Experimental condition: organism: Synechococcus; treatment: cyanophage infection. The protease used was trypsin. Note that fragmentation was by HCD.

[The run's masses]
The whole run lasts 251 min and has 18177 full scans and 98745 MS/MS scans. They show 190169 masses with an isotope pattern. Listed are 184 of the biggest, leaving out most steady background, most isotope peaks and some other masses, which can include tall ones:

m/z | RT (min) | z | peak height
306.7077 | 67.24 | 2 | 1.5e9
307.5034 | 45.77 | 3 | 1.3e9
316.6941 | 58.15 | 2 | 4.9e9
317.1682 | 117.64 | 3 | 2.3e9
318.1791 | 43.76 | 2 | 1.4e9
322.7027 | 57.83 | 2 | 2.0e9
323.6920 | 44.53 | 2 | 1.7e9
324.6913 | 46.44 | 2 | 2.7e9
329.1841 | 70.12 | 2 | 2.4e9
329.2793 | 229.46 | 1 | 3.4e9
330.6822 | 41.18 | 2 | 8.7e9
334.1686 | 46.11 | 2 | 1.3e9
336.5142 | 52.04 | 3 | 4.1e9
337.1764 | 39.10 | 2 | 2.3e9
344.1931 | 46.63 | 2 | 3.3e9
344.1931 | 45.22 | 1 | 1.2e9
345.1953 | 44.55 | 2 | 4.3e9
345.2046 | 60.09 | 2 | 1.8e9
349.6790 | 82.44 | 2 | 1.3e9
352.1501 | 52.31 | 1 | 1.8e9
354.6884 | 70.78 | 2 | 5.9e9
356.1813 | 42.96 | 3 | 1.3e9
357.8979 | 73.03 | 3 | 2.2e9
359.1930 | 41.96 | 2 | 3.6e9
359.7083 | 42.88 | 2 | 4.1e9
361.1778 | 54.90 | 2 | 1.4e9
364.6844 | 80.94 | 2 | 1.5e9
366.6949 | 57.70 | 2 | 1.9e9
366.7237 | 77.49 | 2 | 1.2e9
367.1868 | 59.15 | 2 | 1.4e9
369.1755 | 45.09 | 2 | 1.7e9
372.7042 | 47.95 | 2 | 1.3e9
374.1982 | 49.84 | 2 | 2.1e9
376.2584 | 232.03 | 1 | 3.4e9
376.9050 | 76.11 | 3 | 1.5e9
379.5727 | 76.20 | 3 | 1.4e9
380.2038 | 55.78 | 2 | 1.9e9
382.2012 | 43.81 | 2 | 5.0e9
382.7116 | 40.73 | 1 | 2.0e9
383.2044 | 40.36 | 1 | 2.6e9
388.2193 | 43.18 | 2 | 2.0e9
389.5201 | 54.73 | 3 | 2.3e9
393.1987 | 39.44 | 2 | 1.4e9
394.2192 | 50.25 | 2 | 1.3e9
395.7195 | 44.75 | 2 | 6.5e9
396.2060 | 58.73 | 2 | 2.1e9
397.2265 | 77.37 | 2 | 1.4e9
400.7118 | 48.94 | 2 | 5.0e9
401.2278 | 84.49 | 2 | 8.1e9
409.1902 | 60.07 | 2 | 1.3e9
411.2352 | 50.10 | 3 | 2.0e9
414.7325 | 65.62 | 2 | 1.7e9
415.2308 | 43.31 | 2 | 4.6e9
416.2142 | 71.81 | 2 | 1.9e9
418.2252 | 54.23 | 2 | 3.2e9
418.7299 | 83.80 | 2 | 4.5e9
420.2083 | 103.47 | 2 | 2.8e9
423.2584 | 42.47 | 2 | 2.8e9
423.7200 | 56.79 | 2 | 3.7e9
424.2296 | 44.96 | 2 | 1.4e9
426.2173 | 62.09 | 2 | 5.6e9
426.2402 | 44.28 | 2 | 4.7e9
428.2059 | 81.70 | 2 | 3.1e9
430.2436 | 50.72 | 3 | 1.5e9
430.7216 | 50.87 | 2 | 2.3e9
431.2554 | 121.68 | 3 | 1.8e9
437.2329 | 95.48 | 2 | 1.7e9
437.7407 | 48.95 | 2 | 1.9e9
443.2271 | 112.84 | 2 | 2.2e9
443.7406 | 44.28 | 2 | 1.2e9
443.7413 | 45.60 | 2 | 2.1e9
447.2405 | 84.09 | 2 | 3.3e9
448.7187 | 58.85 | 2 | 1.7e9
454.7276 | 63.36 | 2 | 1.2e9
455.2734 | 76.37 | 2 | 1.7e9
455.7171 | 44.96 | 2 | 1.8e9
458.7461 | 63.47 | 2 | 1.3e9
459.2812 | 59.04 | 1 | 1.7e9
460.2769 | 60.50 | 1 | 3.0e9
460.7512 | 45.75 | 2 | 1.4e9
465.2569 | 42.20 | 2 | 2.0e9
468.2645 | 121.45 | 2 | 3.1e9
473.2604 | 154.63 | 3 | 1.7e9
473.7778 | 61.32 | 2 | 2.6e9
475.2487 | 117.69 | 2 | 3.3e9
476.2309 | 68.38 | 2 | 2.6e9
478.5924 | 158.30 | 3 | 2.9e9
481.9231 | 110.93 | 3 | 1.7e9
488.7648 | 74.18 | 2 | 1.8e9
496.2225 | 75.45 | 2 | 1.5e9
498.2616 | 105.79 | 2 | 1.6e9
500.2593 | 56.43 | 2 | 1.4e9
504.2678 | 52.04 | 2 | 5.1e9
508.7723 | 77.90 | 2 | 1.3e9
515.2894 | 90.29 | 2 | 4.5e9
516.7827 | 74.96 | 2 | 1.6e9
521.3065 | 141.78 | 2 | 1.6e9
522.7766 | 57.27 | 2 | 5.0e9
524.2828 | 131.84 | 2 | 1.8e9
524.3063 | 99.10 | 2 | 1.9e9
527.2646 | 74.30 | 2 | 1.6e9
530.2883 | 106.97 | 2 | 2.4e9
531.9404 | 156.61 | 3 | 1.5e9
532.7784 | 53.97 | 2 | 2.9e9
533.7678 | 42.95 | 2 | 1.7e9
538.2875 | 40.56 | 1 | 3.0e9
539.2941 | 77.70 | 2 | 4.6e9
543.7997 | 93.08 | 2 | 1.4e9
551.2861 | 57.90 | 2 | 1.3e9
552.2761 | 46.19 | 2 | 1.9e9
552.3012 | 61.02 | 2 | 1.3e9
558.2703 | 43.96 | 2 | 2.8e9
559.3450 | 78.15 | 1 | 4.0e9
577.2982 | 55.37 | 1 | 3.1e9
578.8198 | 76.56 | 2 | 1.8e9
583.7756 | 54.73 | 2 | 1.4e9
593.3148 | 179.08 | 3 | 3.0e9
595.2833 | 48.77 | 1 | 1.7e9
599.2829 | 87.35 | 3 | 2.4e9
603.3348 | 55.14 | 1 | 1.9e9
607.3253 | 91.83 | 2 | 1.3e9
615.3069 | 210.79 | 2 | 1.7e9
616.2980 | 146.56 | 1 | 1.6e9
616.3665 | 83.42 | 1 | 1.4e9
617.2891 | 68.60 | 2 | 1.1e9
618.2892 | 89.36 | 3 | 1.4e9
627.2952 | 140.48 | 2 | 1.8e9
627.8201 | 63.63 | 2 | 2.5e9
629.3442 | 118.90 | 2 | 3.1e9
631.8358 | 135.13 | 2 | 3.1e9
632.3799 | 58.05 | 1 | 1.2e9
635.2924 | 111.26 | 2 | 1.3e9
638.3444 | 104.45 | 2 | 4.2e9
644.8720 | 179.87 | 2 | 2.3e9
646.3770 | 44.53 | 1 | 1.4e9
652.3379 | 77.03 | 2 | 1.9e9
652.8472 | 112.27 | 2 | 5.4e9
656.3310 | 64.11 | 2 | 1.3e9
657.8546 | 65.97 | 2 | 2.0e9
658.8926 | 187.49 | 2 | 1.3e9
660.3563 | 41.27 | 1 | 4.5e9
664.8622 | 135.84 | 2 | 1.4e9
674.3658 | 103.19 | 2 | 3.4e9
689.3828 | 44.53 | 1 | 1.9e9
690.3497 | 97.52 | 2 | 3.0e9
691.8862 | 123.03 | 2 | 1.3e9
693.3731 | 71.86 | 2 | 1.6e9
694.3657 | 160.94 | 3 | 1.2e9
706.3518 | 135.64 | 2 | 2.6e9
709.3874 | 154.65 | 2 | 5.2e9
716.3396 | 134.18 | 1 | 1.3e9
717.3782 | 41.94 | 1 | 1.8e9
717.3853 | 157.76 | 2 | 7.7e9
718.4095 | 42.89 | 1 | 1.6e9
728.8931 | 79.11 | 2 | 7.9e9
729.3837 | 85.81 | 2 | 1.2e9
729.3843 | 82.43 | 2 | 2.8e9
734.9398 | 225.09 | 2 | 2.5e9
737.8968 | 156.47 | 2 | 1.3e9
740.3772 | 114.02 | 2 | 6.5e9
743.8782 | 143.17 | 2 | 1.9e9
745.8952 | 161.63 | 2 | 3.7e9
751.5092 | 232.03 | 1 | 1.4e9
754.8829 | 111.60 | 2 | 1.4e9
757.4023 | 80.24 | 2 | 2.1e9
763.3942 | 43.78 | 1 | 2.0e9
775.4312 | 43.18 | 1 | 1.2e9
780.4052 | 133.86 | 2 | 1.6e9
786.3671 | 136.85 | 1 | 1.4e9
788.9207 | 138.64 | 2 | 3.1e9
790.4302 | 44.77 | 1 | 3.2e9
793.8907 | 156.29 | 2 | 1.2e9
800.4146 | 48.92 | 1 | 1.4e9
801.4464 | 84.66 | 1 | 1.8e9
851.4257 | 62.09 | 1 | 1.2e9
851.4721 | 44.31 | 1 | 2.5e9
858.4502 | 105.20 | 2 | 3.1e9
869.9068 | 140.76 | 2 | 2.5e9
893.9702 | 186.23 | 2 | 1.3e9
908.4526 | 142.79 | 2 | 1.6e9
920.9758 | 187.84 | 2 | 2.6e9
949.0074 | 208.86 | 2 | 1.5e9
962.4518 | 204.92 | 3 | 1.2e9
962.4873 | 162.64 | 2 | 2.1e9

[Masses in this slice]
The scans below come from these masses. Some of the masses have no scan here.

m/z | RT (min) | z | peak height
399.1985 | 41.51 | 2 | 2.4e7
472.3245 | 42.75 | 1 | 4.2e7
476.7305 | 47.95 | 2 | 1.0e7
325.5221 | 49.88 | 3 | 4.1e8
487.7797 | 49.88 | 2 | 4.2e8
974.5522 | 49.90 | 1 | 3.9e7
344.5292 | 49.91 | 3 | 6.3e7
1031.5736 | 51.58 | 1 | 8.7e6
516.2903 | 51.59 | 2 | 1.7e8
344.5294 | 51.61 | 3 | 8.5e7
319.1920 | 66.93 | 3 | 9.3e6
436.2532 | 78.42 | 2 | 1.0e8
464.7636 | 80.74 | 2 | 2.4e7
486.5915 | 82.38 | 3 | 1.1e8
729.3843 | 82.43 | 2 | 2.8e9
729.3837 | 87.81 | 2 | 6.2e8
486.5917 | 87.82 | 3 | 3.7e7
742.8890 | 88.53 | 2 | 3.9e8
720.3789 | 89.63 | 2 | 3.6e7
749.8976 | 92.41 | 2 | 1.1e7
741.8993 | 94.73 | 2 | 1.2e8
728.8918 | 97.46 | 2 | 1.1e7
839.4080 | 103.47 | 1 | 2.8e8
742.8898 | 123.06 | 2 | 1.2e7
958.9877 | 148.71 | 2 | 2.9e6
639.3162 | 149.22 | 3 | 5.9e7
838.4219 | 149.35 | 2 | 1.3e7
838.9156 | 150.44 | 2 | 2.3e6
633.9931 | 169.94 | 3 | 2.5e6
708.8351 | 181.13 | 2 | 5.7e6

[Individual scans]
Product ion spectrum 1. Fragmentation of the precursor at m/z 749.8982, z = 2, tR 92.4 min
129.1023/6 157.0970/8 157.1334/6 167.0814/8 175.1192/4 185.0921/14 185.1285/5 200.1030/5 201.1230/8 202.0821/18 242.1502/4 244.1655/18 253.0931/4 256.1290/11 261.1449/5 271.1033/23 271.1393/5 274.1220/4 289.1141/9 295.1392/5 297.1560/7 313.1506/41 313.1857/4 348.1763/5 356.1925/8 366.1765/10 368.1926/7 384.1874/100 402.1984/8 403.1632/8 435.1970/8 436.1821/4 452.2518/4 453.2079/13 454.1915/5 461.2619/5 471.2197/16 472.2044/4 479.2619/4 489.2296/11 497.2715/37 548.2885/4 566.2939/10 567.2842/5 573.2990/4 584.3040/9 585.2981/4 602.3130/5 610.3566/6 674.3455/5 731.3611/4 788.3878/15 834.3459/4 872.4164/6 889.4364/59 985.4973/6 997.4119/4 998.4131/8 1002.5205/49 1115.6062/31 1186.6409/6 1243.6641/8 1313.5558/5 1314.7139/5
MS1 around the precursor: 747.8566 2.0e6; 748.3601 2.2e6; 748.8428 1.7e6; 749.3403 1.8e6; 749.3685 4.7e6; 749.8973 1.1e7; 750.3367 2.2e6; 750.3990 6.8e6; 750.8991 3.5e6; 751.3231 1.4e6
Peaks accounted for: 384.1874 b5 | 889.4364 y8 | 1002.5205 y9 | 313.1506 b4 | 497.2715 b6 | 1115.6062 y10 | 244.1655 y2 | 202.0821 int. NS | 788.3878 y7 | 185.0921 b2 | 256.1290 b3 | 366.1765 b5-H2O | 1243.6641 y12 | 157.0970 a2 | 167.0814 b2-H2O | 356.1925 a5 | 985.4973 y9-NH3 | 610.3566 b7 | 129.1023 y1-H2O | 872.4164 y8-NH3 | 157.1334 int. AL-CO | 1186.6409 y11 | 271.1393 int. AAGA | 674.3455 y6 | 200.1030 int. AAG | 185.1285 int. AL | 295.1392 b4-H2O | 479.2619 b6-H2O | 242.1502 int. GAL | 313.1857 int. AGAL | 573.2990 y5
Peptide candidates:
1) [+42.0106]-AAAGALITNTNSQPK (medium)

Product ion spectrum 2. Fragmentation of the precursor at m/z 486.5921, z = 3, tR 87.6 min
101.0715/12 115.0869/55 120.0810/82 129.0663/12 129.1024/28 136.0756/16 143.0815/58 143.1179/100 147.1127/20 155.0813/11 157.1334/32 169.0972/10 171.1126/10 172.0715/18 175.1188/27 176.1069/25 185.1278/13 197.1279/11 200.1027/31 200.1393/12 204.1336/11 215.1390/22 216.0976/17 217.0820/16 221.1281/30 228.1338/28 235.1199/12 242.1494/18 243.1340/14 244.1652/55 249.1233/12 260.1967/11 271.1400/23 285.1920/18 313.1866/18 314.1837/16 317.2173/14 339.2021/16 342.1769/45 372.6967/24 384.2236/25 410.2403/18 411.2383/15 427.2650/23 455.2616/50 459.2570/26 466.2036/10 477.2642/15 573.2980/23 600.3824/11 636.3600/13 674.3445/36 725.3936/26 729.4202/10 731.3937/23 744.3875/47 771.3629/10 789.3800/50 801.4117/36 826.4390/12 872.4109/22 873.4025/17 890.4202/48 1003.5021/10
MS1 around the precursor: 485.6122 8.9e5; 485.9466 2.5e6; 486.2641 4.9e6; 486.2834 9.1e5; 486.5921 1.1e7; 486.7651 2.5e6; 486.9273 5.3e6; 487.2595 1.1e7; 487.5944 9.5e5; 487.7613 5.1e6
Peaks accounted for: 143.0815 b2 | 244.1652 y2 | 115.0869 a2 | 789.3800 y7 | 455.2616 b6 | 890.4202 y8 | 342.1769 b5 | 674.3445 y6 | 200.1027 int. AAG | 221.1281 y4-H2O^2+ | 129.1024 y1-H2O | 459.2570 y4 | 427.2650 a6 | 271.1400 b4 | 573.2980 y5 | 872.4109 y8-H2O | 147.1127 y1 | 242.1494 int. GAL | 313.1866 int. AGAL | 873.4025 y8-NH3 | 314.1837 a5 | 101.0715 imm Q | 1003.5021 y9 | 771.3629 y7-H2O
Peptide candidates:
1) AAAGALITN[+0.9840]TNSQPK (high)

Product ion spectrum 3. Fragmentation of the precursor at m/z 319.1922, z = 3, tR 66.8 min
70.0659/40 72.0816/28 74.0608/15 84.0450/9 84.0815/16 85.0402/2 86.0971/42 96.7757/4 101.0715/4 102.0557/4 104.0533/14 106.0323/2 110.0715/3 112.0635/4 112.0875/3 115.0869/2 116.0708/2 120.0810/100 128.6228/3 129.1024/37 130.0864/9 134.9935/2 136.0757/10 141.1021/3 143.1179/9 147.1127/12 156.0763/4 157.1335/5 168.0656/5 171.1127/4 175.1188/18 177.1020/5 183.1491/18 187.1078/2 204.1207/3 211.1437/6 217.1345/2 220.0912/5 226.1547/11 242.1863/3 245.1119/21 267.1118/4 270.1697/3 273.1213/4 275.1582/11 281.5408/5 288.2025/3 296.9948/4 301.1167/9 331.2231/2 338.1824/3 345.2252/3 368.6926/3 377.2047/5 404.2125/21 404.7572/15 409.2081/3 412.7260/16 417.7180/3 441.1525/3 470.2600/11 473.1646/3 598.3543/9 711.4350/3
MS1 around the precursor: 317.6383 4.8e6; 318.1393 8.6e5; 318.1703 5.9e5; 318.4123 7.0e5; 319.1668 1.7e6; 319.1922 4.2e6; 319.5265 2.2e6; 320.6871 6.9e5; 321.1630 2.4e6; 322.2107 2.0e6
Peaks accounted for: 120.0810 imm F | 86.0971 imm L/I | 70.0659 imm P | 245.1119 y2 | 84.0815 imm K-NH3 | 404.7572 b7^2+ | 470.2600 y4 | 84.0450 imm E-H2O | 598.3543 y5 | 102.0557 imm E | 711.4350 y6 | 270.1697 y7^3+ | 187.1078 y3^2+ | 217.1345 a2
Peptide candidates:
1) FPLKPKPE (medium)

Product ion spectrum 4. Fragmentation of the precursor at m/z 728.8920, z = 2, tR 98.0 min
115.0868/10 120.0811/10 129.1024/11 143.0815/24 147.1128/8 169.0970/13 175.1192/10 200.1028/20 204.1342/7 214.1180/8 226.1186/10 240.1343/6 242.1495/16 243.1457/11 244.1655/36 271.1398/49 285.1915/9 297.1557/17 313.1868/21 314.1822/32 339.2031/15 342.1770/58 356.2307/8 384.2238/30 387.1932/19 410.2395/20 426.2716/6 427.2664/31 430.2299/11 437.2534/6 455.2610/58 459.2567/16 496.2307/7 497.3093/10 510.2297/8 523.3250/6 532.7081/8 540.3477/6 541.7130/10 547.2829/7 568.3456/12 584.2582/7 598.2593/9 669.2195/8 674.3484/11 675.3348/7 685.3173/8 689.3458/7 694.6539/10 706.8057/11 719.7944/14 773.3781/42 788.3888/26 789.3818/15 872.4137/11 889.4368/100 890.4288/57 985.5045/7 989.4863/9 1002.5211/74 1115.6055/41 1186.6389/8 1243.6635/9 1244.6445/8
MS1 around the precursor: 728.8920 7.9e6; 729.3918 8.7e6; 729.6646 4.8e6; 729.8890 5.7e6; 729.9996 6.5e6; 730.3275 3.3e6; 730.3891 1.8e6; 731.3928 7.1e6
Against scan 2, the neutral mass is about 0.99 Da lighter. The peaks in common include scan 2's b2, b4, b5, b6, y1, y2, y4 and y6. Shifted by that mass: that scan's y7 to 788.3888, y8 to 889.4368, y9 to 1002.5211.
Peaks accounted for: 889.4368 y8 | 1002.5211 y9 | 455.2610 b6 | 342.1770 b5 | 271.1398 b4 | 1115.6055 y10 | 244.1655 y2 | 314.1822 a5 | 427.2664 a6 | 788.3888 y7 | 143.0815 b2 | 313.1868 int. AGAL | 200.1028 int. AAG | 242.1495 int. GAL | 459.2567 y4 | 568.3456 b7 | 872.4137 y8-NH3 | 243.1457 a4 | 129.1024 y1-H2O | 674.3484 y6 | 430.2299 int. ITNT | 226.1186 int. QP | 115.0868 a2 | 1243.6635 y12 | 147.1128 y1 | 1186.6389 y11 | 214.1180 b3 | 437.2534 b6-H2O | 540.3477 a7
Peptide candidates:
1) AAAGALITNTNSQPK (high)

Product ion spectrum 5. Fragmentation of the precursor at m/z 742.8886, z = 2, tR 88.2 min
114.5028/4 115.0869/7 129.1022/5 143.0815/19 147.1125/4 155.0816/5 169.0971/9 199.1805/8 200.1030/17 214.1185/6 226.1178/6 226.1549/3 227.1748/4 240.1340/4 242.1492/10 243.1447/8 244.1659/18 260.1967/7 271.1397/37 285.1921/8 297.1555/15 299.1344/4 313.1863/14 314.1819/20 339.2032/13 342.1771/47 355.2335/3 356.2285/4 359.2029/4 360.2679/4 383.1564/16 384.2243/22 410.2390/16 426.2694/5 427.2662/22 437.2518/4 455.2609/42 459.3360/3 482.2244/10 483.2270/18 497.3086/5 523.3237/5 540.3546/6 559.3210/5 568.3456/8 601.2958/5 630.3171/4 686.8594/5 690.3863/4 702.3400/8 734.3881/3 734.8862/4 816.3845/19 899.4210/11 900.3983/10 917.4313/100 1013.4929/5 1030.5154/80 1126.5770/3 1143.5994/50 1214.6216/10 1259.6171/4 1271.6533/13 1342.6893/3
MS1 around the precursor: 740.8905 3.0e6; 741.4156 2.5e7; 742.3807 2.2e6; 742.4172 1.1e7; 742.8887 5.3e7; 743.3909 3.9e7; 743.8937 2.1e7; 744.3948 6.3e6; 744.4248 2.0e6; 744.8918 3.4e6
Against scan 4, the neutral mass is about 27.99 Da heavier. The peaks in common include that scan's b2, b3, b4, b5, b6, b7, y1 and y2. Shifted by that mass: scan 4's y6 to 702.3400, y7 to 816.3845, y8 to 917.4313, y9 to 1030.5154, y10 to 1143.5994.
Peaks accounted for: 917.4313 y8 | 1030.5154 y9 | 1143.5994 y10 | 342.1771 b5 | 455.2609 b6 | 271.1397 b4 | 427.2662 a6 | 314.1819 a5 | 143.0815 b2 | 816.3845 y7 | 244.1659 y2 | 200.1030 int. AAG | 313.1863 int. AGAL | 1271.6533 y12 | 899.4210 y8-H2O | 900.3983 y8-NH3 | 242.1492 int. GAL | 568.3456 b7 | 702.3400 y6 | 243.1447 a4 | 199.1805 int. LI-CO | 115.0869 a2 | 214.1185 b3 | 226.1178 int. QP | 1013.4929 y9-NH3 | 129.1022 y1-H2O | 601.2958 y5 | 227.1748 int. LI | 147.1125 y1 | 437.2518 b6-H2O | 1126.5770 y10-NH3 | 1342.6893 y13 | 355.2335 int. GALI | 226.1549 y2-H2O
Peptide candidates:
1) AAAGALITNTNS[+27.9949]QPK (fairly high)

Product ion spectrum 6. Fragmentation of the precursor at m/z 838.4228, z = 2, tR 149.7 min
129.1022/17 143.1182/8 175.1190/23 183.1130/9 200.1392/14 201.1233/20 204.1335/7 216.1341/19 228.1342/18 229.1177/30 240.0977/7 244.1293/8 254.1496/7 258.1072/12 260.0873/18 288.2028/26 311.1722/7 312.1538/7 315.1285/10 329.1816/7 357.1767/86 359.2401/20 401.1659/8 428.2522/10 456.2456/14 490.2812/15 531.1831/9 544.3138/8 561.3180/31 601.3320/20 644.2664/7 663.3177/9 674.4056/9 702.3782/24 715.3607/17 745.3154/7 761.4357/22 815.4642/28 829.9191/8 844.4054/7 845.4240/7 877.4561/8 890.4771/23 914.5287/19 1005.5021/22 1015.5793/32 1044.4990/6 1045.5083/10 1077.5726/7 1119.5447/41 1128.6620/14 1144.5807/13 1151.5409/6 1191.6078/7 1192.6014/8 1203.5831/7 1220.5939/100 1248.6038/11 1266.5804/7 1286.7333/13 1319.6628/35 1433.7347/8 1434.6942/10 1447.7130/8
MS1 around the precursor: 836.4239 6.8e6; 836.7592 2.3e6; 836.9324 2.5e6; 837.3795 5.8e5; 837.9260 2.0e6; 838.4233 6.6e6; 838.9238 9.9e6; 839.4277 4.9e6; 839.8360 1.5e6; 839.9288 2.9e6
Peaks accounted for: 1220.5939 y11 | 357.1767 b3 | 1119.5447 y10 | 1319.6628 y12 | 561.3180 y5 | 229.1177 b2 | 288.2028 y2 | 890.4771 y8 | 175.1190 y1 | 1005.5021 y9 | 761.4357 y7 | 359.2401 y3 | 201.1233 a2 | 228.1342 int. QV | 715.3607 y13-H2O^2+ | 490.2812 y4 | 456.2456 b4 | 200.1392 int. QV-CO | 258.1072 int. EQ | 428.2522 a4 | 674.4056 y6 | 1447.7130 y13 | 240.0977 int. EQ-H2O | 329.1816 a3
Peptide candidates:
1) VEQVTNDESIAMALR (high)

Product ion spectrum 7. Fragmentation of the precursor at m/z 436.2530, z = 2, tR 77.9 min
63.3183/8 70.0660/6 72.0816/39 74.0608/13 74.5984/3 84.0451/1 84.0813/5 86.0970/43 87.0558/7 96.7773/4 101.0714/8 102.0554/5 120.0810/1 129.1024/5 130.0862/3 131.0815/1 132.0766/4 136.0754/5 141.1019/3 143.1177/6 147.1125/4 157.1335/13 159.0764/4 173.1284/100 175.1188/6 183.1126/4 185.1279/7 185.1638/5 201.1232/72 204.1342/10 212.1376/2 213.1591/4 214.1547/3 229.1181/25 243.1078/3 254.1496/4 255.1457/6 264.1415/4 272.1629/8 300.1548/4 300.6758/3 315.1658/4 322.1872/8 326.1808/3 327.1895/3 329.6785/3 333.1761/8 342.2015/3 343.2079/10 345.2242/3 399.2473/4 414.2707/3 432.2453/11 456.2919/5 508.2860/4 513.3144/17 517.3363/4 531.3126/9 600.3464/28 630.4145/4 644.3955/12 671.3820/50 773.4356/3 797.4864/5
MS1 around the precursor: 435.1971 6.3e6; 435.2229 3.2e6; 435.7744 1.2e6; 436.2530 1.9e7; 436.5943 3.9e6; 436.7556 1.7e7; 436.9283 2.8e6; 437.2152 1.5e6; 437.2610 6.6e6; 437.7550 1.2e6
Peaks accounted for: 173.1284 a2 | 201.1232 b2 | 671.3820 y7 | 86.0970 imm L/I | 513.3144 y5 | 157.1335 int. LA-CO | 343.2079 y3 | 272.1629 b3 | 185.1279 int. LA | 70.0660 imm P | 175.1188 y1 | 255.1457 y2-NH3 | 456.2919 y4 | 159.0764 int. AS | 183.1126 b2-H2O | 254.1496 b3-H2O | 326.1808 y3-NH3 | 327.1895 y7-H2O^2+ | 300.6758 y6^2+ | 131.0815 int. AS-CO
Peptide candidates:
1) SLASGIAPR (high)

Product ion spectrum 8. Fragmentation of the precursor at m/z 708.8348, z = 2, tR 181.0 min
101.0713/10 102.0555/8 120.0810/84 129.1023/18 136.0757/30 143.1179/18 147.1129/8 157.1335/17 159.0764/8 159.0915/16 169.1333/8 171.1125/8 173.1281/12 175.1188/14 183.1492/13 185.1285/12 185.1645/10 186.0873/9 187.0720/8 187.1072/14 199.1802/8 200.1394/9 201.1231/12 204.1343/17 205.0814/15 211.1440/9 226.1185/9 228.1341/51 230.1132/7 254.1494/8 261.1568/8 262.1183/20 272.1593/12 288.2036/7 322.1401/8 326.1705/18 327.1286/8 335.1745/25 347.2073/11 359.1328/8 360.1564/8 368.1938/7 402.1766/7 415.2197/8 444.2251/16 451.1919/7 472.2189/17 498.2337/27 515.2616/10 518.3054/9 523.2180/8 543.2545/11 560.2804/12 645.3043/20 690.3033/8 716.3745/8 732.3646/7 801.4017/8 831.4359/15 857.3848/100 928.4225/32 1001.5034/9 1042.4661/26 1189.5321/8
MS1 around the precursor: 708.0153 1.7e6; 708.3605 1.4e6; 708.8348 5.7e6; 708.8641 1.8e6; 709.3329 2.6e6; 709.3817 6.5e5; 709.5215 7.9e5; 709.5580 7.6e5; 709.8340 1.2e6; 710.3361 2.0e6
Peaks accounted for: 857.3848 y6 | 120.0810 imm F | 228.1341 b3 | 928.4225 y7 | 136.0757 imm Y | 498.2337 y3 | 1042.4661 y8 | 335.1745 y2 | 262.1183 int. FN | 645.3043 y4 | 143.1179 int. GL-CO | 129.1023 y1-H2O | 472.2189 b5-NH3 | 560.2804 b6 | 543.2545 b6-NH3 | 186.0873 int. NA | 200.1394 a3 | 523.2180 int. PDFY | 1189.5321 y9 | 147.1129 y1 | 360.1564 int. PDF | 171.1125 int. GL
Peptide candidates:
1) GGLFNAPDFYM[+57.0215]K (low)
2) GGLFNAPDFYMK[+57.0215] (very low)
Positional isomers that this scan does not fully resolve.

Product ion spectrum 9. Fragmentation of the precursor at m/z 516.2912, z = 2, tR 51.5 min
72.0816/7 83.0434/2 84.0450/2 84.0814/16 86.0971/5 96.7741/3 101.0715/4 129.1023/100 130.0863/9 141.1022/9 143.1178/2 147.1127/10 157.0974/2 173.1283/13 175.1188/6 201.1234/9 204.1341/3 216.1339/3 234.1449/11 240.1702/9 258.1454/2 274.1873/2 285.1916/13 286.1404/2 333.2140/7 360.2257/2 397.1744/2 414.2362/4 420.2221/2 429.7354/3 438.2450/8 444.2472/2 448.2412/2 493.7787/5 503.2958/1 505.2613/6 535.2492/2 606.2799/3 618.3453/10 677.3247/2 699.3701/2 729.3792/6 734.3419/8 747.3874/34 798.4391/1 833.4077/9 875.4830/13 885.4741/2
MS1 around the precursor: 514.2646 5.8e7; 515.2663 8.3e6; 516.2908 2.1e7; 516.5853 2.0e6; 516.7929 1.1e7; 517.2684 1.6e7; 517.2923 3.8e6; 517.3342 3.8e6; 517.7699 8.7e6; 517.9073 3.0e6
Peaks accounted for: 129.1023 a1 | 747.3874 y7 | 84.0814 imm K-NH3 | 285.1916 b2 | 875.4830 y8 | 234.1449 y2 | 147.1127 y1 | 618.3453 y6 | 130.0863 y1-NH3 | 438.2450 y8^2+ | 333.2140 y3 | 72.0816 imm V | 729.3792 y7-H2O | 505.2613 y5 | 86.0971 imm L/I | 414.2362 b3 | 216.1339 y2-H2O | 429.7354 y8-NH3^2+ | 885.4741 b8 | 286.1404 int. LGD | 699.3701 b6 | 448.2412 y4 | 258.1454 int. KE | 84.0450 imm E-H2O | 157.0974 b1 | 798.4391 b7
Peptide candidates:
1) [+57.0215]-VKELGDVSK (fairly high)

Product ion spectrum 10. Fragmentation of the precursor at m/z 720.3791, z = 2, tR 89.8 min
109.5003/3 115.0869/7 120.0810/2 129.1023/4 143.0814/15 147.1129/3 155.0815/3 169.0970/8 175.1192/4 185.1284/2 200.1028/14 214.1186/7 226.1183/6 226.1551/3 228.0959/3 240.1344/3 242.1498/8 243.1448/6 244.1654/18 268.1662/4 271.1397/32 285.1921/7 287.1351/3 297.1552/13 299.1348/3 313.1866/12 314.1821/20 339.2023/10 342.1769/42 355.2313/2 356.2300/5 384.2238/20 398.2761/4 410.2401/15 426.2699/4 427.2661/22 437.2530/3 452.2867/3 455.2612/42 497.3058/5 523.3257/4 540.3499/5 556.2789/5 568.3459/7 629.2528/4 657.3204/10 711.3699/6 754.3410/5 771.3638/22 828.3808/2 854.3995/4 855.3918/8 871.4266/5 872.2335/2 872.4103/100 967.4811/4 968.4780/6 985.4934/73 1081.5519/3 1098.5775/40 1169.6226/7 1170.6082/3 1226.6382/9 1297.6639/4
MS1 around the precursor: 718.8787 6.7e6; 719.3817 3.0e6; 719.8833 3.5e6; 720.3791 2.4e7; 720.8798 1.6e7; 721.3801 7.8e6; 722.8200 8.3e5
Against scan 4, this peptide measures about 17.03 Da lighter. The peaks in common include that scan's b2, b3, b4, b5, b6, b7, y1 and y2. Shifted by that mass: that scan's y6 to 657.3204, y7 to 771.3638, y8 to 872.4103, y9 to 985.4934, y10 to 1098.5775.
Peaks accounted for: 872.4103 y8 | 985.4934 y9 | 342.1769 b5 | 455.2612 b6 | 1098.5775 y10 | 271.1397 b4 | 427.2661 a6 | 771.3638 y7 | 314.1821 a5 | 244.1654 y2 | 143.0814 b2 | 200.1028 int. AAG | 313.1866 int. AGAL | 657.3204 y6 | 1226.6382 y12 | 855.3918 y8-NH3 | 242.1498 int. GAL | 214.1186 b3 | 568.3459 b7 | 1169.6226 y11 | 115.0869 a2 | 243.1448 a4 | 226.1183 int. QP | 711.3699 precursor-H2O^2+ | 540.3499 a7 | 754.3410 y7-NH3 | 854.3995 y8-H2O | 129.1023 y1-H2O | 1297.6639 y13 | 967.4811 y9-H2O | 437.2530 b6-H2O | 1081.5519 y10-NH3 | 226.1551 y2-H2O | 147.1129 y1 | 355.2313 int. GALI | 185.1284 int. AL
Peptide candidates:
1) AAAGALITNTN[-17.0265]SQPK (low)
2) AAAGALITNTNSQ[-17.0265]PK (very low)
Positional isomers that this scan does not fully resolve.

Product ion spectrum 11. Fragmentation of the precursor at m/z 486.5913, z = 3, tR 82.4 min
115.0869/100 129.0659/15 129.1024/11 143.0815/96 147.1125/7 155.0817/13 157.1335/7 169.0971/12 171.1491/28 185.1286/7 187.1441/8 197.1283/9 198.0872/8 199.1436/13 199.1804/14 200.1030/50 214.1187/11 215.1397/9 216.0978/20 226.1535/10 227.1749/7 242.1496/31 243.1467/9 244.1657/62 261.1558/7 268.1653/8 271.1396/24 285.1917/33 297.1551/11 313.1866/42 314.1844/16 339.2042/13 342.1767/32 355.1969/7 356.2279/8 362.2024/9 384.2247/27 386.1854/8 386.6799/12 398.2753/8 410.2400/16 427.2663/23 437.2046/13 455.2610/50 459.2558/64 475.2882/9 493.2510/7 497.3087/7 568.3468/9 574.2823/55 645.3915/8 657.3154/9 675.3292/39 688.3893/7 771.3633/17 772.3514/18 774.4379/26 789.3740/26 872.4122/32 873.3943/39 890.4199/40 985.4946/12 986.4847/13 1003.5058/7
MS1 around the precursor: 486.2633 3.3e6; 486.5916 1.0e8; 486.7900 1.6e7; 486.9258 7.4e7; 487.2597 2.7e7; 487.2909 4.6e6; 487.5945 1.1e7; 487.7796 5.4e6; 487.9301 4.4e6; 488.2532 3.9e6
The same precursor as scan 2, but 5 min earlier. A modification may sit on another residue here, which would move the fragments between the two sites. The peaks in common include that scan's b5, b6, y1, y2, y4, y7, y8 and y9.
Peaks accounted for: 115.0869 a2 | 143.0815 b2 | 459.2558 y4 | 244.1657 y2 | 574.2823 y5 | 455.2610 b6 | 200.1030 int. AAG | 313.1866 int. AGAL | 890.4199 y8 | 675.3292 y6 | 873.3943 y8-NH3 | 872.4122 y8-H2O | 342.1767 b5 | 242.1496 int. GAL | 789.3740 y7 | 271.1396 b4 | 427.2663 a6 | 216.0978 int. TN | 772.3514 y7-NH3 | 771.3633 y7-H2O | 314.1844 a5 | 129.0659 int. AG | 199.1804 int. LI-CO | 986.4847 y9-NH3 | 437.2046 y8-NH3^2+ | 985.4946 y9-H2O | 386.6799 y7-NH3^2+ | 129.1024 y1-H2O | 214.1187 b3 | 226.1535 y2-H2O | 568.3468 b7 | 657.3154 y6-H2O | 215.1397 int. IT | 243.1467 a4 | 197.1283 int. IT-H2O | 386.1854 y7-H2O^2+ | 187.1441 int. IT-CO | 198.0872 int. TN-H2O | 227.1749 int. LI | 157.1335 int. AL-CO | 355.1969 y3-NH3 | 147.1125 y1 | 493.2510 y9-H2O^2+ | 185.1286 int. AL | 1003.5058 y9
Peptide candidates:
1) AAAGALITNTN[+0.9840]SQPK (high)

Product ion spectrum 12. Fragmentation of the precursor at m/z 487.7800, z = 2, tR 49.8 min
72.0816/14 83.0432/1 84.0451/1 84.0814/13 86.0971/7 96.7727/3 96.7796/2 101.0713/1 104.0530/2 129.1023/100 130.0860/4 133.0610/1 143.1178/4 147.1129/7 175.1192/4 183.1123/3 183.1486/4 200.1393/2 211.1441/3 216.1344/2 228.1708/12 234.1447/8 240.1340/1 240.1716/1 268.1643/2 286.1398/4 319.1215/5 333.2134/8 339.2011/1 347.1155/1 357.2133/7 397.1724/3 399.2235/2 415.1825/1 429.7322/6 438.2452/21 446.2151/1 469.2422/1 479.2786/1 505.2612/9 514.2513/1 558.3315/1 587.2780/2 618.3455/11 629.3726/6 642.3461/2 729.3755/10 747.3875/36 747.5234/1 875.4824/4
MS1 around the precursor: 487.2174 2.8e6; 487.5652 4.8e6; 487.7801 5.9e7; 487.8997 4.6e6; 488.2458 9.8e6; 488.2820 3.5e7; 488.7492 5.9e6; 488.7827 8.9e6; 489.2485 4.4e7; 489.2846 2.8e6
Against scan 9, the neutral mass is about 57.02 Da lighter. The peaks in common include scan 9's y1, y2, y3, y5, y6, y7, y8 and y8^2+. Shifted by that mass: scan 9's b2 to 228.1708, b3 to 357.2133, b6 to 642.3461.
Peaks accounted for: 129.1023 y1-H2O | 747.3875 y7 | 438.2452 y8^2+ | 72.0816 imm V | 84.0814 imm K-NH3 | 228.1708 b2 | 618.3455 y6 | 729.3755 y7-H2O | 505.2612 y5 | 333.2134 y3 | 234.1447 y2 | 86.0971 imm L/I | 357.2133 b3 | 147.1129 y1 | 429.7322 y8-NH3^2+ | 875.4824 y8 | 286.1398 int. LGD | 130.0860 y1-NH3 | 211.1441 b2-NH3 | 216.1344 y2-H2O | 642.3461 b6 | 415.1825 int. ELGD | 84.0451 imm E-H2O | 339.2011 b3-H2O
Peptide candidates:
1) VKELGDVSK (high)

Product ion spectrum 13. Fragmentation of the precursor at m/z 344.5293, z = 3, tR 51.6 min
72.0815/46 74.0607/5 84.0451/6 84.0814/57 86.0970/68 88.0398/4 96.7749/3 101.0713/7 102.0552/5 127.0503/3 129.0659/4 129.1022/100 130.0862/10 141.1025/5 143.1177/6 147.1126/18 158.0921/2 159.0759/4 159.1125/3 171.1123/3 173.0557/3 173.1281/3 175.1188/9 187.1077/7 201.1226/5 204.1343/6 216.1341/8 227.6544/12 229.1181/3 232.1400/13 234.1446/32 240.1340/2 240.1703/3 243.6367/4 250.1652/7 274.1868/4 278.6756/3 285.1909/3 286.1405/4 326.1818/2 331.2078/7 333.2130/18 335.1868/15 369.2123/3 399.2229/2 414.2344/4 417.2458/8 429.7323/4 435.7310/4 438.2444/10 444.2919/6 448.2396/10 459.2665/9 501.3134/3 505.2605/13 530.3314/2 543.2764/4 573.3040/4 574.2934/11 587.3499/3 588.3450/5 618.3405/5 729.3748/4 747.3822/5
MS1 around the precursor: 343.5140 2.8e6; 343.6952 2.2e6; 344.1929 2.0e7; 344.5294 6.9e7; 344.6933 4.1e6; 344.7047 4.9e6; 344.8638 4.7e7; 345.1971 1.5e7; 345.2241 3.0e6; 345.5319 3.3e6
Same neutral mass as scan 9, at another charge and at about the same time. Recurring here: that scan's y1, y2, y3, y4, y5, y6, y7 and y8^2+.
Peaks accounted for: 129.1022 a1 | 86.0970 imm L/I | 84.0814 imm K-NH3 | 72.0815 imm V | 234.1446 y2 | 147.1126 y1 | 333.2130 y3 | 505.2605 y5 | 448.2396 y4 | 438.2444 y8^2+ | 130.0862 y1-NH3 | 216.1341 y2-H2O | 187.1077 int. VS | 143.1177 int. LG-CO | 84.0451 imm E-H2O | 618.3405 y6 | 74.0607 y1^2+ | 747.3822 y7 | 102.0552 imm E | 429.7323 y8-NH3^2+ | 88.0398 imm D | 414.2344 b3 | 286.1405 int. LGD | 729.3748 y7-H2O | 159.1125 int. VS-CO | 285.1909 b2 | 171.1123 int. LG | 173.0557 int. GD
Peptide candidates:
1) [+57.0215]-VKELGDVSK (fairly high)

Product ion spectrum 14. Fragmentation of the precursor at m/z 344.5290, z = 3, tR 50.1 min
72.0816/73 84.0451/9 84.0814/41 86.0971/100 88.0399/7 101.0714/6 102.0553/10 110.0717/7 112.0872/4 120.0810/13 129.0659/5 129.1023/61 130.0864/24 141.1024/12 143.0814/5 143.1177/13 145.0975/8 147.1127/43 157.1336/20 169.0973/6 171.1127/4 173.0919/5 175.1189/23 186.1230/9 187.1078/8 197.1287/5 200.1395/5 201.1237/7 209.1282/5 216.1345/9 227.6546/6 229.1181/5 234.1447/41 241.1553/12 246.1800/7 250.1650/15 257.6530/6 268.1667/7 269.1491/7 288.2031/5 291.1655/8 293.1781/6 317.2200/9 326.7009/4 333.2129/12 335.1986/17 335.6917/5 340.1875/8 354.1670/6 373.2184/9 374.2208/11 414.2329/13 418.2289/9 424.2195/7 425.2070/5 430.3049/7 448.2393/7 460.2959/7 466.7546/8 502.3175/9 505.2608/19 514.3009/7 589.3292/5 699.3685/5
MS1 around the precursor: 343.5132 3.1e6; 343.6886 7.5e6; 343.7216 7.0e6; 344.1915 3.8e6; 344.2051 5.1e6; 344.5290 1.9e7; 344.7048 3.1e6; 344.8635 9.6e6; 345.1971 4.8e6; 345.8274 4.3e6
The same precursor as scan 13. Recurring here: that scan's b3, y1, y2, y3, y4 and y5.
Peaks accounted for: 86.0971 imm L/I | 72.0816 imm V | 129.1023 a1 | 147.1127 y1 | 234.1447 y2 | 84.0814 imm K-NH3 | 130.0864 y1-NH3 | 505.2608 y5 | 143.1177 int. LG-CO | 414.2329 b3 | 333.2129 y3 | 102.0553 imm E | 84.0451 imm E-H2O | 216.1345 y2-H2O | 187.1078 int. VS | 448.2393 y4 | 268.1667 b2-NH3 | 88.0399 imm D | 169.0973 int. VS-H2O | 699.3685 b6 | 171.1127 int. LG
Peptide candidates:
1) [+57.0215]-VKELGDVSK (low)
2) VK[+57.0215]ELGDVSK (very low)
3) VKE[+57.0215]LGDVSK (very low)
Positional isomers that this scan does not fully resolve.

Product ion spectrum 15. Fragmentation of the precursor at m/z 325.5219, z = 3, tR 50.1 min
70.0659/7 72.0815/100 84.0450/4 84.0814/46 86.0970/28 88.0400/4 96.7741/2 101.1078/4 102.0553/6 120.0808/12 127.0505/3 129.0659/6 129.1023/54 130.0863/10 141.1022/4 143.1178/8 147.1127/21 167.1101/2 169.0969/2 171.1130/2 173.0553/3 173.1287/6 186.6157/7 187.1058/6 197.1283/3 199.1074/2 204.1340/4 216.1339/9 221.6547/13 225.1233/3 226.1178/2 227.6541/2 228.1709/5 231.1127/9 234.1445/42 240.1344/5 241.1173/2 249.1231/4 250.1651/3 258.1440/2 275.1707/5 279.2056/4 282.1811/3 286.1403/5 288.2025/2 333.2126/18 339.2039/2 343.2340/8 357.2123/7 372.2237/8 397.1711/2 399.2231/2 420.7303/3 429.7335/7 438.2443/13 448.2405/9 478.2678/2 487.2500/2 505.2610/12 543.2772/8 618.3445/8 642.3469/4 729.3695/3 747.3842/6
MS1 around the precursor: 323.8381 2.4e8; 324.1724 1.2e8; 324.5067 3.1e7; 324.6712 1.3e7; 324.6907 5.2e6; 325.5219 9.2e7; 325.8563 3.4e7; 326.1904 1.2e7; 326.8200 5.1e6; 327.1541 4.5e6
The same neutral mass as scan 12, in a different charge state and at about the same time. Shared peaks include scan 12's b6, y1, y2, y3, y5, y6, y7 and y8^2+.
Peaks accounted for: 72.0815 imm V | 129.1023 y1-H2O | 84.0814 imm K-NH3 | 234.1445 y2 | 86.0970 imm L/I | 147.1127 y1 | 333.2126 y3 | 438.2443 y8^2+ | 505.2610 y5 | 130.0863 y1-NH3 | 216.1339 y2-H2O | 448.2405 y4 | 143.1178 int. LG-CO | 618.3445 y6 | 357.2123 b3 | 429.7335 y8-NH3^2+ | 747.3842 y7 | 102.0553 imm E | 187.1058 int. VS | 240.1344 int. KE-H2O | 228.1709 b2 | 286.1403 int. LGD | 642.3469 b6 | 84.0450 imm E-H2O | 101.1078 imm K | 88.0400 imm D | 729.3695 y7-H2O | 173.0553 int. GD | 171.1130 int. LG | 167.1101 y3^2+ | 258.1440 int. KE | 487.2500 y5-H2O | 169.0969 int. VS-H2O | 339.2039 b3-H2O
Peptide candidates:
1) VKELGDVSK (high)

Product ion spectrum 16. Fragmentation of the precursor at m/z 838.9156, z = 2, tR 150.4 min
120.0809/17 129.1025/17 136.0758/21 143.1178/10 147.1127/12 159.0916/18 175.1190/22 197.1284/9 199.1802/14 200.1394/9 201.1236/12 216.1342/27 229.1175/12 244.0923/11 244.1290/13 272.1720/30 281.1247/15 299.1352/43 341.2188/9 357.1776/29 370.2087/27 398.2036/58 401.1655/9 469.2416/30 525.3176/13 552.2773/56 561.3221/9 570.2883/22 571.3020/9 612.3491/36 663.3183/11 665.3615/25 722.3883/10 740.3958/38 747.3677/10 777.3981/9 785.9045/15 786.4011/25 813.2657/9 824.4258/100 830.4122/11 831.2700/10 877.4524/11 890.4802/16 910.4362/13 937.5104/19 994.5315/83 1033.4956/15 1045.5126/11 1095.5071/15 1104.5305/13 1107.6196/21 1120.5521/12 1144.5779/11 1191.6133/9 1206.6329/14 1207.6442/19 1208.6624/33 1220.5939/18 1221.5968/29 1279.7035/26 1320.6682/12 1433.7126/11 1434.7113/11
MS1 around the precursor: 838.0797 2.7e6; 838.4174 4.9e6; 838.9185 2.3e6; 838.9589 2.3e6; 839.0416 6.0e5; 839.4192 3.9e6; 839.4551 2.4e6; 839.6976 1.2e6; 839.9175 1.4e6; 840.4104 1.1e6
Relative to scan 6, the neutral mass is about 0.99 Da heavier. Shared peaks include that scan's b2, b3, y1, y5 and y8. Moved by the same mass: scan 6's y10 to 1120.5521, y11 to 1221.5968, y12 to 1320.6682.
Peaks accounted for: 357.1776 b3 | 1221.5968 y11 | 175.1190 y1 | 890.4802 y8 | 201.1236 a2 | 1320.6682 y12 | 229.1175 b2 | 1120.5521 y10 | 830.4122 precursor-NH3^2+ | 561.3221 y5
Peptide candidates:
1) VEQVTN[+0.9840]DESIAMALR (medium)

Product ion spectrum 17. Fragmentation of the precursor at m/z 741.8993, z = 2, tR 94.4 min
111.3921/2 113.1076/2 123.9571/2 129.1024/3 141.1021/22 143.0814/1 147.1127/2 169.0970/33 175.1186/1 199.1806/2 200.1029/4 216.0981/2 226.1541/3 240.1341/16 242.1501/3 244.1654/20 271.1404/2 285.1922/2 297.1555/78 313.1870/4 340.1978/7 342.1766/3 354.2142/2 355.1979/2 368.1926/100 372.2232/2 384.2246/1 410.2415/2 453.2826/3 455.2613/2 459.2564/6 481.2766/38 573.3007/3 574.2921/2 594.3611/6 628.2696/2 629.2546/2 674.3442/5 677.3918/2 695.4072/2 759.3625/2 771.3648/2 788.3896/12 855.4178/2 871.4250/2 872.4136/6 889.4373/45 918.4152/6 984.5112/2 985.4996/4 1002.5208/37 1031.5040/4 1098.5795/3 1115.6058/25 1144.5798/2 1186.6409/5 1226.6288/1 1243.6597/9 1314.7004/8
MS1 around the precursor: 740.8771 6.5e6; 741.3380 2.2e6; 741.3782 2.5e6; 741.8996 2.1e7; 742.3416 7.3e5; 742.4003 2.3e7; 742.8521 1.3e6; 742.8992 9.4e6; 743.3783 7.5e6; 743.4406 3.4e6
Compared with scan 4, the neutral mass is about 26.01 Da heavier. Shared peaks include scan 4's y4, y6, y7, y8, y9, y10, y11 and y12. Shifted by that mass: that scan's b2 to 169.0970, b3 to 240.1341, b4 to 297.1555, b5 to 368.1926, b6 to 481.2766.
Peaks accounted for: 368.1926 b5 | 297.1555 b4 | 889.4373 y8 | 481.2766 b6 | 1002.5208 y9 | 169.0970 b2 | 1115.6058 y10 | 141.1021 a2 | 244.1654 y2 | 240.1341 b3 | 788.3896 y7 | 1243.6597 y12 | 1314.7004 y13 | 340.1978 a5 | 872.4136 y8-NH3 | 459.2564 y4 | 594.3611 b7 | 1186.6409 y11 | 674.3442 y6 | 313.1870 int. AGAL | 985.4996 y9-NH3 | 200.1029 int. AAG | 573.3007 y5 | 242.1501 int. GAL | 226.1541 y2-H2O | 453.2826 a6 | 1098.5795 y10-NH3 | 129.1024 y1-H2O | 147.1127 y1 | 771.3648 y7-NH3 | 695.4072 b8 | 355.1979 y3-NH3 | 372.2232 y3 | 271.1404 int. AAGA | 354.2142 y3-H2O | 984.5112 y9-H2O | 677.3918 b8-H2O | 216.0981 int. TN | 871.4250 y8-H2O | 143.0814 int. AA | 1226.6288 y12-NH3
Peptide candidates:
1) [+26.0157]-AAAGALITNTNSQPK (fairly high)

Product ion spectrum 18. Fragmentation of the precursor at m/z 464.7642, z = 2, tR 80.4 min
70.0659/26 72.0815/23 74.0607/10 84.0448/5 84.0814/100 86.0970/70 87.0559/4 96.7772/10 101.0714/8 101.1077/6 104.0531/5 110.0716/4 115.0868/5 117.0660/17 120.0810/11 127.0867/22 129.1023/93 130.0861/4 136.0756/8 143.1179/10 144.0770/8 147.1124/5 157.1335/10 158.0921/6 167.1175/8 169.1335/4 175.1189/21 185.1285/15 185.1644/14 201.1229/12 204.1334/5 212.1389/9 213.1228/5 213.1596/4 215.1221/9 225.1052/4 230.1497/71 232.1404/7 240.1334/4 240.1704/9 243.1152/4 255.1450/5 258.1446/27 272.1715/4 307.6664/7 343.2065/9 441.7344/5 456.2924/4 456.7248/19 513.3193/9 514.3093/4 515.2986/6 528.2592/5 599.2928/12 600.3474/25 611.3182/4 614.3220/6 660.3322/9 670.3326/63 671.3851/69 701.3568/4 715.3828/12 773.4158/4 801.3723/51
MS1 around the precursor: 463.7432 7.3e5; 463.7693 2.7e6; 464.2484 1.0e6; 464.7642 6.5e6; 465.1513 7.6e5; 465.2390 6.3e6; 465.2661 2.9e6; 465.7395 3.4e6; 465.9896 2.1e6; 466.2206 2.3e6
Compared with scan 7, this peptide measures about 57.02 Da heavier. The peaks in common include that scan's y1, y3, y4, y5 and y7. Moved by the same mass: that scan's b2 to 258.1446.
Peaks accounted for: 230.1497 a2 | 86.0970 imm L/I | 671.3851 y7 | 258.1446 b2 | 70.0659 imm P | 600.3474 y6 | 175.1189 y1 | 117.0660 a1 | 343.2065 y3 | 513.3193 y5 | 158.0921 y1-NH3 | 255.1450 y2-NH3 | 240.1334 b2-H2O | 456.2924 y4 | 272.1715 y2
Peptide candidates:
1) [+57.0215]-SLASGIAPR (medium)

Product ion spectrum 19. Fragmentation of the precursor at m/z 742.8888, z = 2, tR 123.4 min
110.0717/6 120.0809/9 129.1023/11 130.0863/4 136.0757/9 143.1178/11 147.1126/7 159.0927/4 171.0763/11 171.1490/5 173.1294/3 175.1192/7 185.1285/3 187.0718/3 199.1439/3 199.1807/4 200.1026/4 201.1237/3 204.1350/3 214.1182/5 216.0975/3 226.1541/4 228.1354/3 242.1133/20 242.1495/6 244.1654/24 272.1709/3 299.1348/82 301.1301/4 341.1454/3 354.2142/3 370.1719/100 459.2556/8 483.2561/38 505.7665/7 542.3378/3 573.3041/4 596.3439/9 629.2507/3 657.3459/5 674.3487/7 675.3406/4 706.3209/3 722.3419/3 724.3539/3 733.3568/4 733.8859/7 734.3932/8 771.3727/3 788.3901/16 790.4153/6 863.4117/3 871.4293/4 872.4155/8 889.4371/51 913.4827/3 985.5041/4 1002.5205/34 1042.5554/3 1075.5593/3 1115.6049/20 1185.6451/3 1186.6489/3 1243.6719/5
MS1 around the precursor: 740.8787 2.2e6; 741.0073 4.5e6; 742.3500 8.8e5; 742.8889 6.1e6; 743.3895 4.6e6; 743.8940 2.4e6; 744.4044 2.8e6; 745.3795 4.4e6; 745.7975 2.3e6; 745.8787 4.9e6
Compared with scan 4, the neutral mass is about 27.99 Da heavier. The peaks in common include that scan's y4, y6, y7, y8, y9, y10, y11 and y12. Moved by the same mass: that scan's b2 to 171.0763, b3 to 242.1133, b4 to 299.1348, b5 to 370.1719, b6 to 483.2561.
Peaks accounted for: 370.1719 b5 | 299.1348 b4 | 889.4371 y8 | 483.2561 b6 | 1002.5205 y9 | 244.1654 y2 | 242.1133 b3 | 1115.6049 y10 | 788.3901 y7 | 171.0763 b2 | 129.1023 y1-H2O | 596.3439 b7 | 459.2556 y4 | 872.4155 y8-NH3 | 734.3932 precursor-H2O^2+ iso1 | 733.8859 precursor-H2O^2+ | 674.3487 y6 | 147.1126 y1 | 242.1495 int. GAL | 214.1182 a3 | 1243.6719 y12 | 871.4293 y8-H2O | 200.1026 int. AAG | 226.1541 y2-H2O | 573.3041 y5 | 130.0863 y1-NH3 | 216.0975 int. TN | 1186.6489 y11 | 185.1285 int. AL | 354.2142 y3-H2O
Peptide candidates:
1) [+27.9949]-AAAGALITNTNSQPK (fairly high)

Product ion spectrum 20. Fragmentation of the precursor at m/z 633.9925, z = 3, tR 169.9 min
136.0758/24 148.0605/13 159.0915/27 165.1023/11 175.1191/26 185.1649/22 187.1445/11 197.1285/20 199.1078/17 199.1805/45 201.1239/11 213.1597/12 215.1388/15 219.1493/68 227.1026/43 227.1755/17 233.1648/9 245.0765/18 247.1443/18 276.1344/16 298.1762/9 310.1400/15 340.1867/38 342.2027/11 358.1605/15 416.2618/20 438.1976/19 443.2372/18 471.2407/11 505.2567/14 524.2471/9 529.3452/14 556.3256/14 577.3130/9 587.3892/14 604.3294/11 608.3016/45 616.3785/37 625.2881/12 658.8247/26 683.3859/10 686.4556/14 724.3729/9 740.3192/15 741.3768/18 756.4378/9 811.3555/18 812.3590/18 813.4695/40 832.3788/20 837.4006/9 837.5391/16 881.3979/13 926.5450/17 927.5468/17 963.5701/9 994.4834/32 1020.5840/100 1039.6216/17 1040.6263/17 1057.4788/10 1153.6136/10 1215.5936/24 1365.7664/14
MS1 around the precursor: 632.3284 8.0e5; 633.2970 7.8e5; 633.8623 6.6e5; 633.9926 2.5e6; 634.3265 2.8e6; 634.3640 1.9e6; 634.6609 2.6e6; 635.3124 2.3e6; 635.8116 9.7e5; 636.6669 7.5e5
Peaks accounted for: 199.1805 a2 | 608.3016 y11^2+ | 175.1191 y1 | 658.8247 y12^2+ | 1215.5936 y11 | 136.0758 imm Y | 741.3768 y7 | 227.1755 b2 | 358.1605 int. LDE | 505.2567 y5 | 604.3294 y6 | 342.2027 b3 | 471.2407 b4 | 837.4006 y15^2+
Peptide candidates:
1) LLDEITPDYVHVMAAGR (high)

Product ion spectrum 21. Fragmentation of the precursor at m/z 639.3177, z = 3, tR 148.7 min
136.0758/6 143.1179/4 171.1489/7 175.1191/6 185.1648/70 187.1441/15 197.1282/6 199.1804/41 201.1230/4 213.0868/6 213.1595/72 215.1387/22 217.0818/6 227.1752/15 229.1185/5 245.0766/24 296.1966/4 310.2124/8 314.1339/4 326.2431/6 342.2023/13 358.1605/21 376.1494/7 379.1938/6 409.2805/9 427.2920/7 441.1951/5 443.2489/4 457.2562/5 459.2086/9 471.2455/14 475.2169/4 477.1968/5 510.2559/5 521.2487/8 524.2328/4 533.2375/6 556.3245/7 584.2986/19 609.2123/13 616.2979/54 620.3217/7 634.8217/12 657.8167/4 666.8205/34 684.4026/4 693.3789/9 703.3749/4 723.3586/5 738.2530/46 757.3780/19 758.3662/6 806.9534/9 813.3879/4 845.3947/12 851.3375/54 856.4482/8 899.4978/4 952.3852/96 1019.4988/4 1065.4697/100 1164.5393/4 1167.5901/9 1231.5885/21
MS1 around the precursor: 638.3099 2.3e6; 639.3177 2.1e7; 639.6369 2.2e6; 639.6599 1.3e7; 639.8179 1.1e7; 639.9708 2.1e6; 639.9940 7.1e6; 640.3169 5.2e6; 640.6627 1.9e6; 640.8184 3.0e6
Against scan 20, this peptide measures about 15.98 Da heavier. The peaks in common include that scan's b2, b3, b4 and y1. Shifted by that mass, divided by the ion's charge: scan 20's y11 to 1231.5885, y11^2+ to 616.2979, y12^2+ to 666.8205, y15^2+ to 845.3947.
Peaks accounted for: 616.2979 y11^2+ | 199.1804 a2 | 666.8205 y12^2+ | 358.1605 int. LDE | 1231.5885 y11 | 757.3780 y7 | 584.2986 y11-CH4SO^2+ | 227.1752 b2 | 471.2455 b4 | 342.2023 b3 | 845.3947 y15^2+ | 634.8217 y12-CH4SO^2+ | 693.3789 y7-CH4SO | 1167.5901 y11-CH4SO | 459.2086 int. DEIT | 521.2487 y5 | 856.4482 y8 | 620.3217 y6 | 376.1494 int. PDY | 175.1191 y1 | 379.1938 y7^2+ | 136.0758 imm Y | 477.1968 int. TPDY | 510.2559 y9^2+ | 723.3586 y13^2+ | 657.8167 y12-H2O^2+ | 475.2169 int. PDYV | 443.2489 a4 | 314.1339 int. TPD | 1019.4988 y9
Peptide candidates:
1) LLDEITPDYVHVM[+15.9949]AAGR (fairly high)

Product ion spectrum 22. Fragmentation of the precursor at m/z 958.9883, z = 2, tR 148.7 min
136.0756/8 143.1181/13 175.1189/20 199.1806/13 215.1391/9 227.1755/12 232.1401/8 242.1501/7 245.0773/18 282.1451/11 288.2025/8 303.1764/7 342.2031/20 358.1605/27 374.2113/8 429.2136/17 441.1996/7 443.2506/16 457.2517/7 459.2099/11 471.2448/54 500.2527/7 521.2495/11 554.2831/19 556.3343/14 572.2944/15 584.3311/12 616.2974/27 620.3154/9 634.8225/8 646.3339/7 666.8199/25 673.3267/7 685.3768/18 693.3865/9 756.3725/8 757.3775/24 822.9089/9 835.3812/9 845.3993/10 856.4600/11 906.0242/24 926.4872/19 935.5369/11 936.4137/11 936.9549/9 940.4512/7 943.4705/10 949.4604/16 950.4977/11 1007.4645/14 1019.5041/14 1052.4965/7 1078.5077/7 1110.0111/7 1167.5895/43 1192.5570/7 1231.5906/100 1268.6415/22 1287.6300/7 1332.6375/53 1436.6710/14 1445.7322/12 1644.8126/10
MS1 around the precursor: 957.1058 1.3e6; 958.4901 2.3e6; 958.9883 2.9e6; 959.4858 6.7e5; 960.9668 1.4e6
Peaks accounted for: 1231.5906 y11 | 471.2448 b4 | 1332.6375 y12 | 1167.5895 y11-CH4SO | 358.1605 int. LDE | 616.2974 y11^2+ | 666.8199 y12^2+ | 757.3775 y7 | 1268.6415 y12-CH4SO | 342.2031 b3 | 175.1189 y1 | 926.4872 precursor-CH4SO^2+ | 245.0773 int. DE | 685.3768 b6 | 443.2506 a4 | 1019.5041 y9 | 556.3343 a5 | 199.1806 a2 | 227.1755 b2 | 584.3311 b5 | 1445.7322 y13 | 459.2099 int. DEIT | 521.2495 y5 | 845.3993 y15^2+ | 215.1391 int. IT | 620.3154 y6 | 374.2113 y4 | 232.1401 y2 | 634.8225 y12-CH4SO^2+ | 136.0756 imm Y | 457.2517 y5-CH4SO | 303.1764 y3
Peptide candidates:
1) LLDEITPDYVHVM[+15.9949]AAGR via the M+1 peak (high)

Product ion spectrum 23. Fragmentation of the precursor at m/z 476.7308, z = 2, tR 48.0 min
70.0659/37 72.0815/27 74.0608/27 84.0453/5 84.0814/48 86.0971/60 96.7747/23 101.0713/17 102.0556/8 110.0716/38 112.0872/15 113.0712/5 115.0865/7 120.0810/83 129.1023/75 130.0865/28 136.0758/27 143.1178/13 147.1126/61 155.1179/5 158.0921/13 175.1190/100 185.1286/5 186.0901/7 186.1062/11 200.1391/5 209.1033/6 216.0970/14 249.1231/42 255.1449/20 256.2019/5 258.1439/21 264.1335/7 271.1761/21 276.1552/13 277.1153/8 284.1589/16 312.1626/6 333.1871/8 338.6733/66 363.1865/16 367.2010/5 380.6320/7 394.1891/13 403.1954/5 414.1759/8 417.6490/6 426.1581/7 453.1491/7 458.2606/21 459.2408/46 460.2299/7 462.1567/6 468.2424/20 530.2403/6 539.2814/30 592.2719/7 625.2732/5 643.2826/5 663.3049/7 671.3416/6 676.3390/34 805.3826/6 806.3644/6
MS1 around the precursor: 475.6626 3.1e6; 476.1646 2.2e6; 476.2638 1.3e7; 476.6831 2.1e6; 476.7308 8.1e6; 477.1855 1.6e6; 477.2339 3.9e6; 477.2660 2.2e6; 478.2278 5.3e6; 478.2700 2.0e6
Peaks accounted for: 120.0810 imm F | 129.1023 y1-H2O | 338.6733 y6^2+ | 147.1126 y1 | 84.0814 imm K-NH3 | 249.1231 a2 | 110.0716 imm H | 676.3390 y6 | 539.2814 y5 | 130.0865 y1-NH3 | 136.0758 imm Y | 74.0608 imm T | 468.2424 y4 | 394.1891 y7-H2O^2+ | 277.1153 b2 | 414.1759 b3 | 102.0556 imm E | 805.3826 y7 | 367.2010 y3 | 625.2732 b6-H2O | 643.2826 b6 | 84.0453 imm E-H2O | 403.1954 y7^2+
Peptide candidates:
1) FEHATGYK (high)

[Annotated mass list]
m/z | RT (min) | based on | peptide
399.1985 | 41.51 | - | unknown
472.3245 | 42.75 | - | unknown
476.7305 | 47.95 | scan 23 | FEHATGYK
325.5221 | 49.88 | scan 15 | VKELGDVSK
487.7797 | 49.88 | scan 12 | VKELGDVSK
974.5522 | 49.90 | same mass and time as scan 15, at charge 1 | VKELGDVSK
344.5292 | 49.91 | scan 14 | [+57.0215]-VKELGDVSK (uncertain)
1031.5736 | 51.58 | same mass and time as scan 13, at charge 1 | [+57.0215]-VKELGDVSK
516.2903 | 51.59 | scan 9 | [+57.0215]-VKELGDVSK
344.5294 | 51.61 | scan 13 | [+57.0215]-VKELGDVSK
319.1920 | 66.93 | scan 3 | FPLKPKPE (uncertain)
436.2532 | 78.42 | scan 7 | SLASGIAPR
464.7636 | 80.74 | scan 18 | [+57.0215]-SLASGIAPR (uncertain)
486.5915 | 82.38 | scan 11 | AAAGALITNTN[+0.9840]SQPK
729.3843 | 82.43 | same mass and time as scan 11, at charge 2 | AAAGALITNTN[+0.9840]SQPK
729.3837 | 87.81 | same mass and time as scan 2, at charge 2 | AAAGALITN[+0.9840]TNSQPK
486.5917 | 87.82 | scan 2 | AAAGALITN[+0.9840]TNSQPK
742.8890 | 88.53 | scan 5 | AAAGALITNTNS[+27.9949]QPK
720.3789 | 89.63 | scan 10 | AAAGALITNTN[-17.0265]SQPK (uncertain)
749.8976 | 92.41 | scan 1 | [+42.0106]-AAAGALITNTNSQPK (uncertain)
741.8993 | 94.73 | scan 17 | [+26.0157]-AAAGALITNTNSQPK
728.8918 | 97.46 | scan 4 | AAAGALITNTNSQPK
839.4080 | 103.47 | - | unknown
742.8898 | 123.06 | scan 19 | [+27.9949]-AAAGALITNTNSQPK
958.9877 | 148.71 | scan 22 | LLDEITPDYVHVM[+15.9949]AAGR via the M+1 peak
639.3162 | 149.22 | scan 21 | LLDEITPDYVHVM[+15.9949]AAGR
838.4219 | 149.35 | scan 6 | VEQVTNDESIAMALR
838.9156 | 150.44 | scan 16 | VEQVTN[+0.9840]DESIAMALR (uncertain)
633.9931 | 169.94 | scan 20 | LLDEITPDYVHVMAAGR
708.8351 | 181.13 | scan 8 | GGLFNAPDFYM[+57.0215]K (only a guess)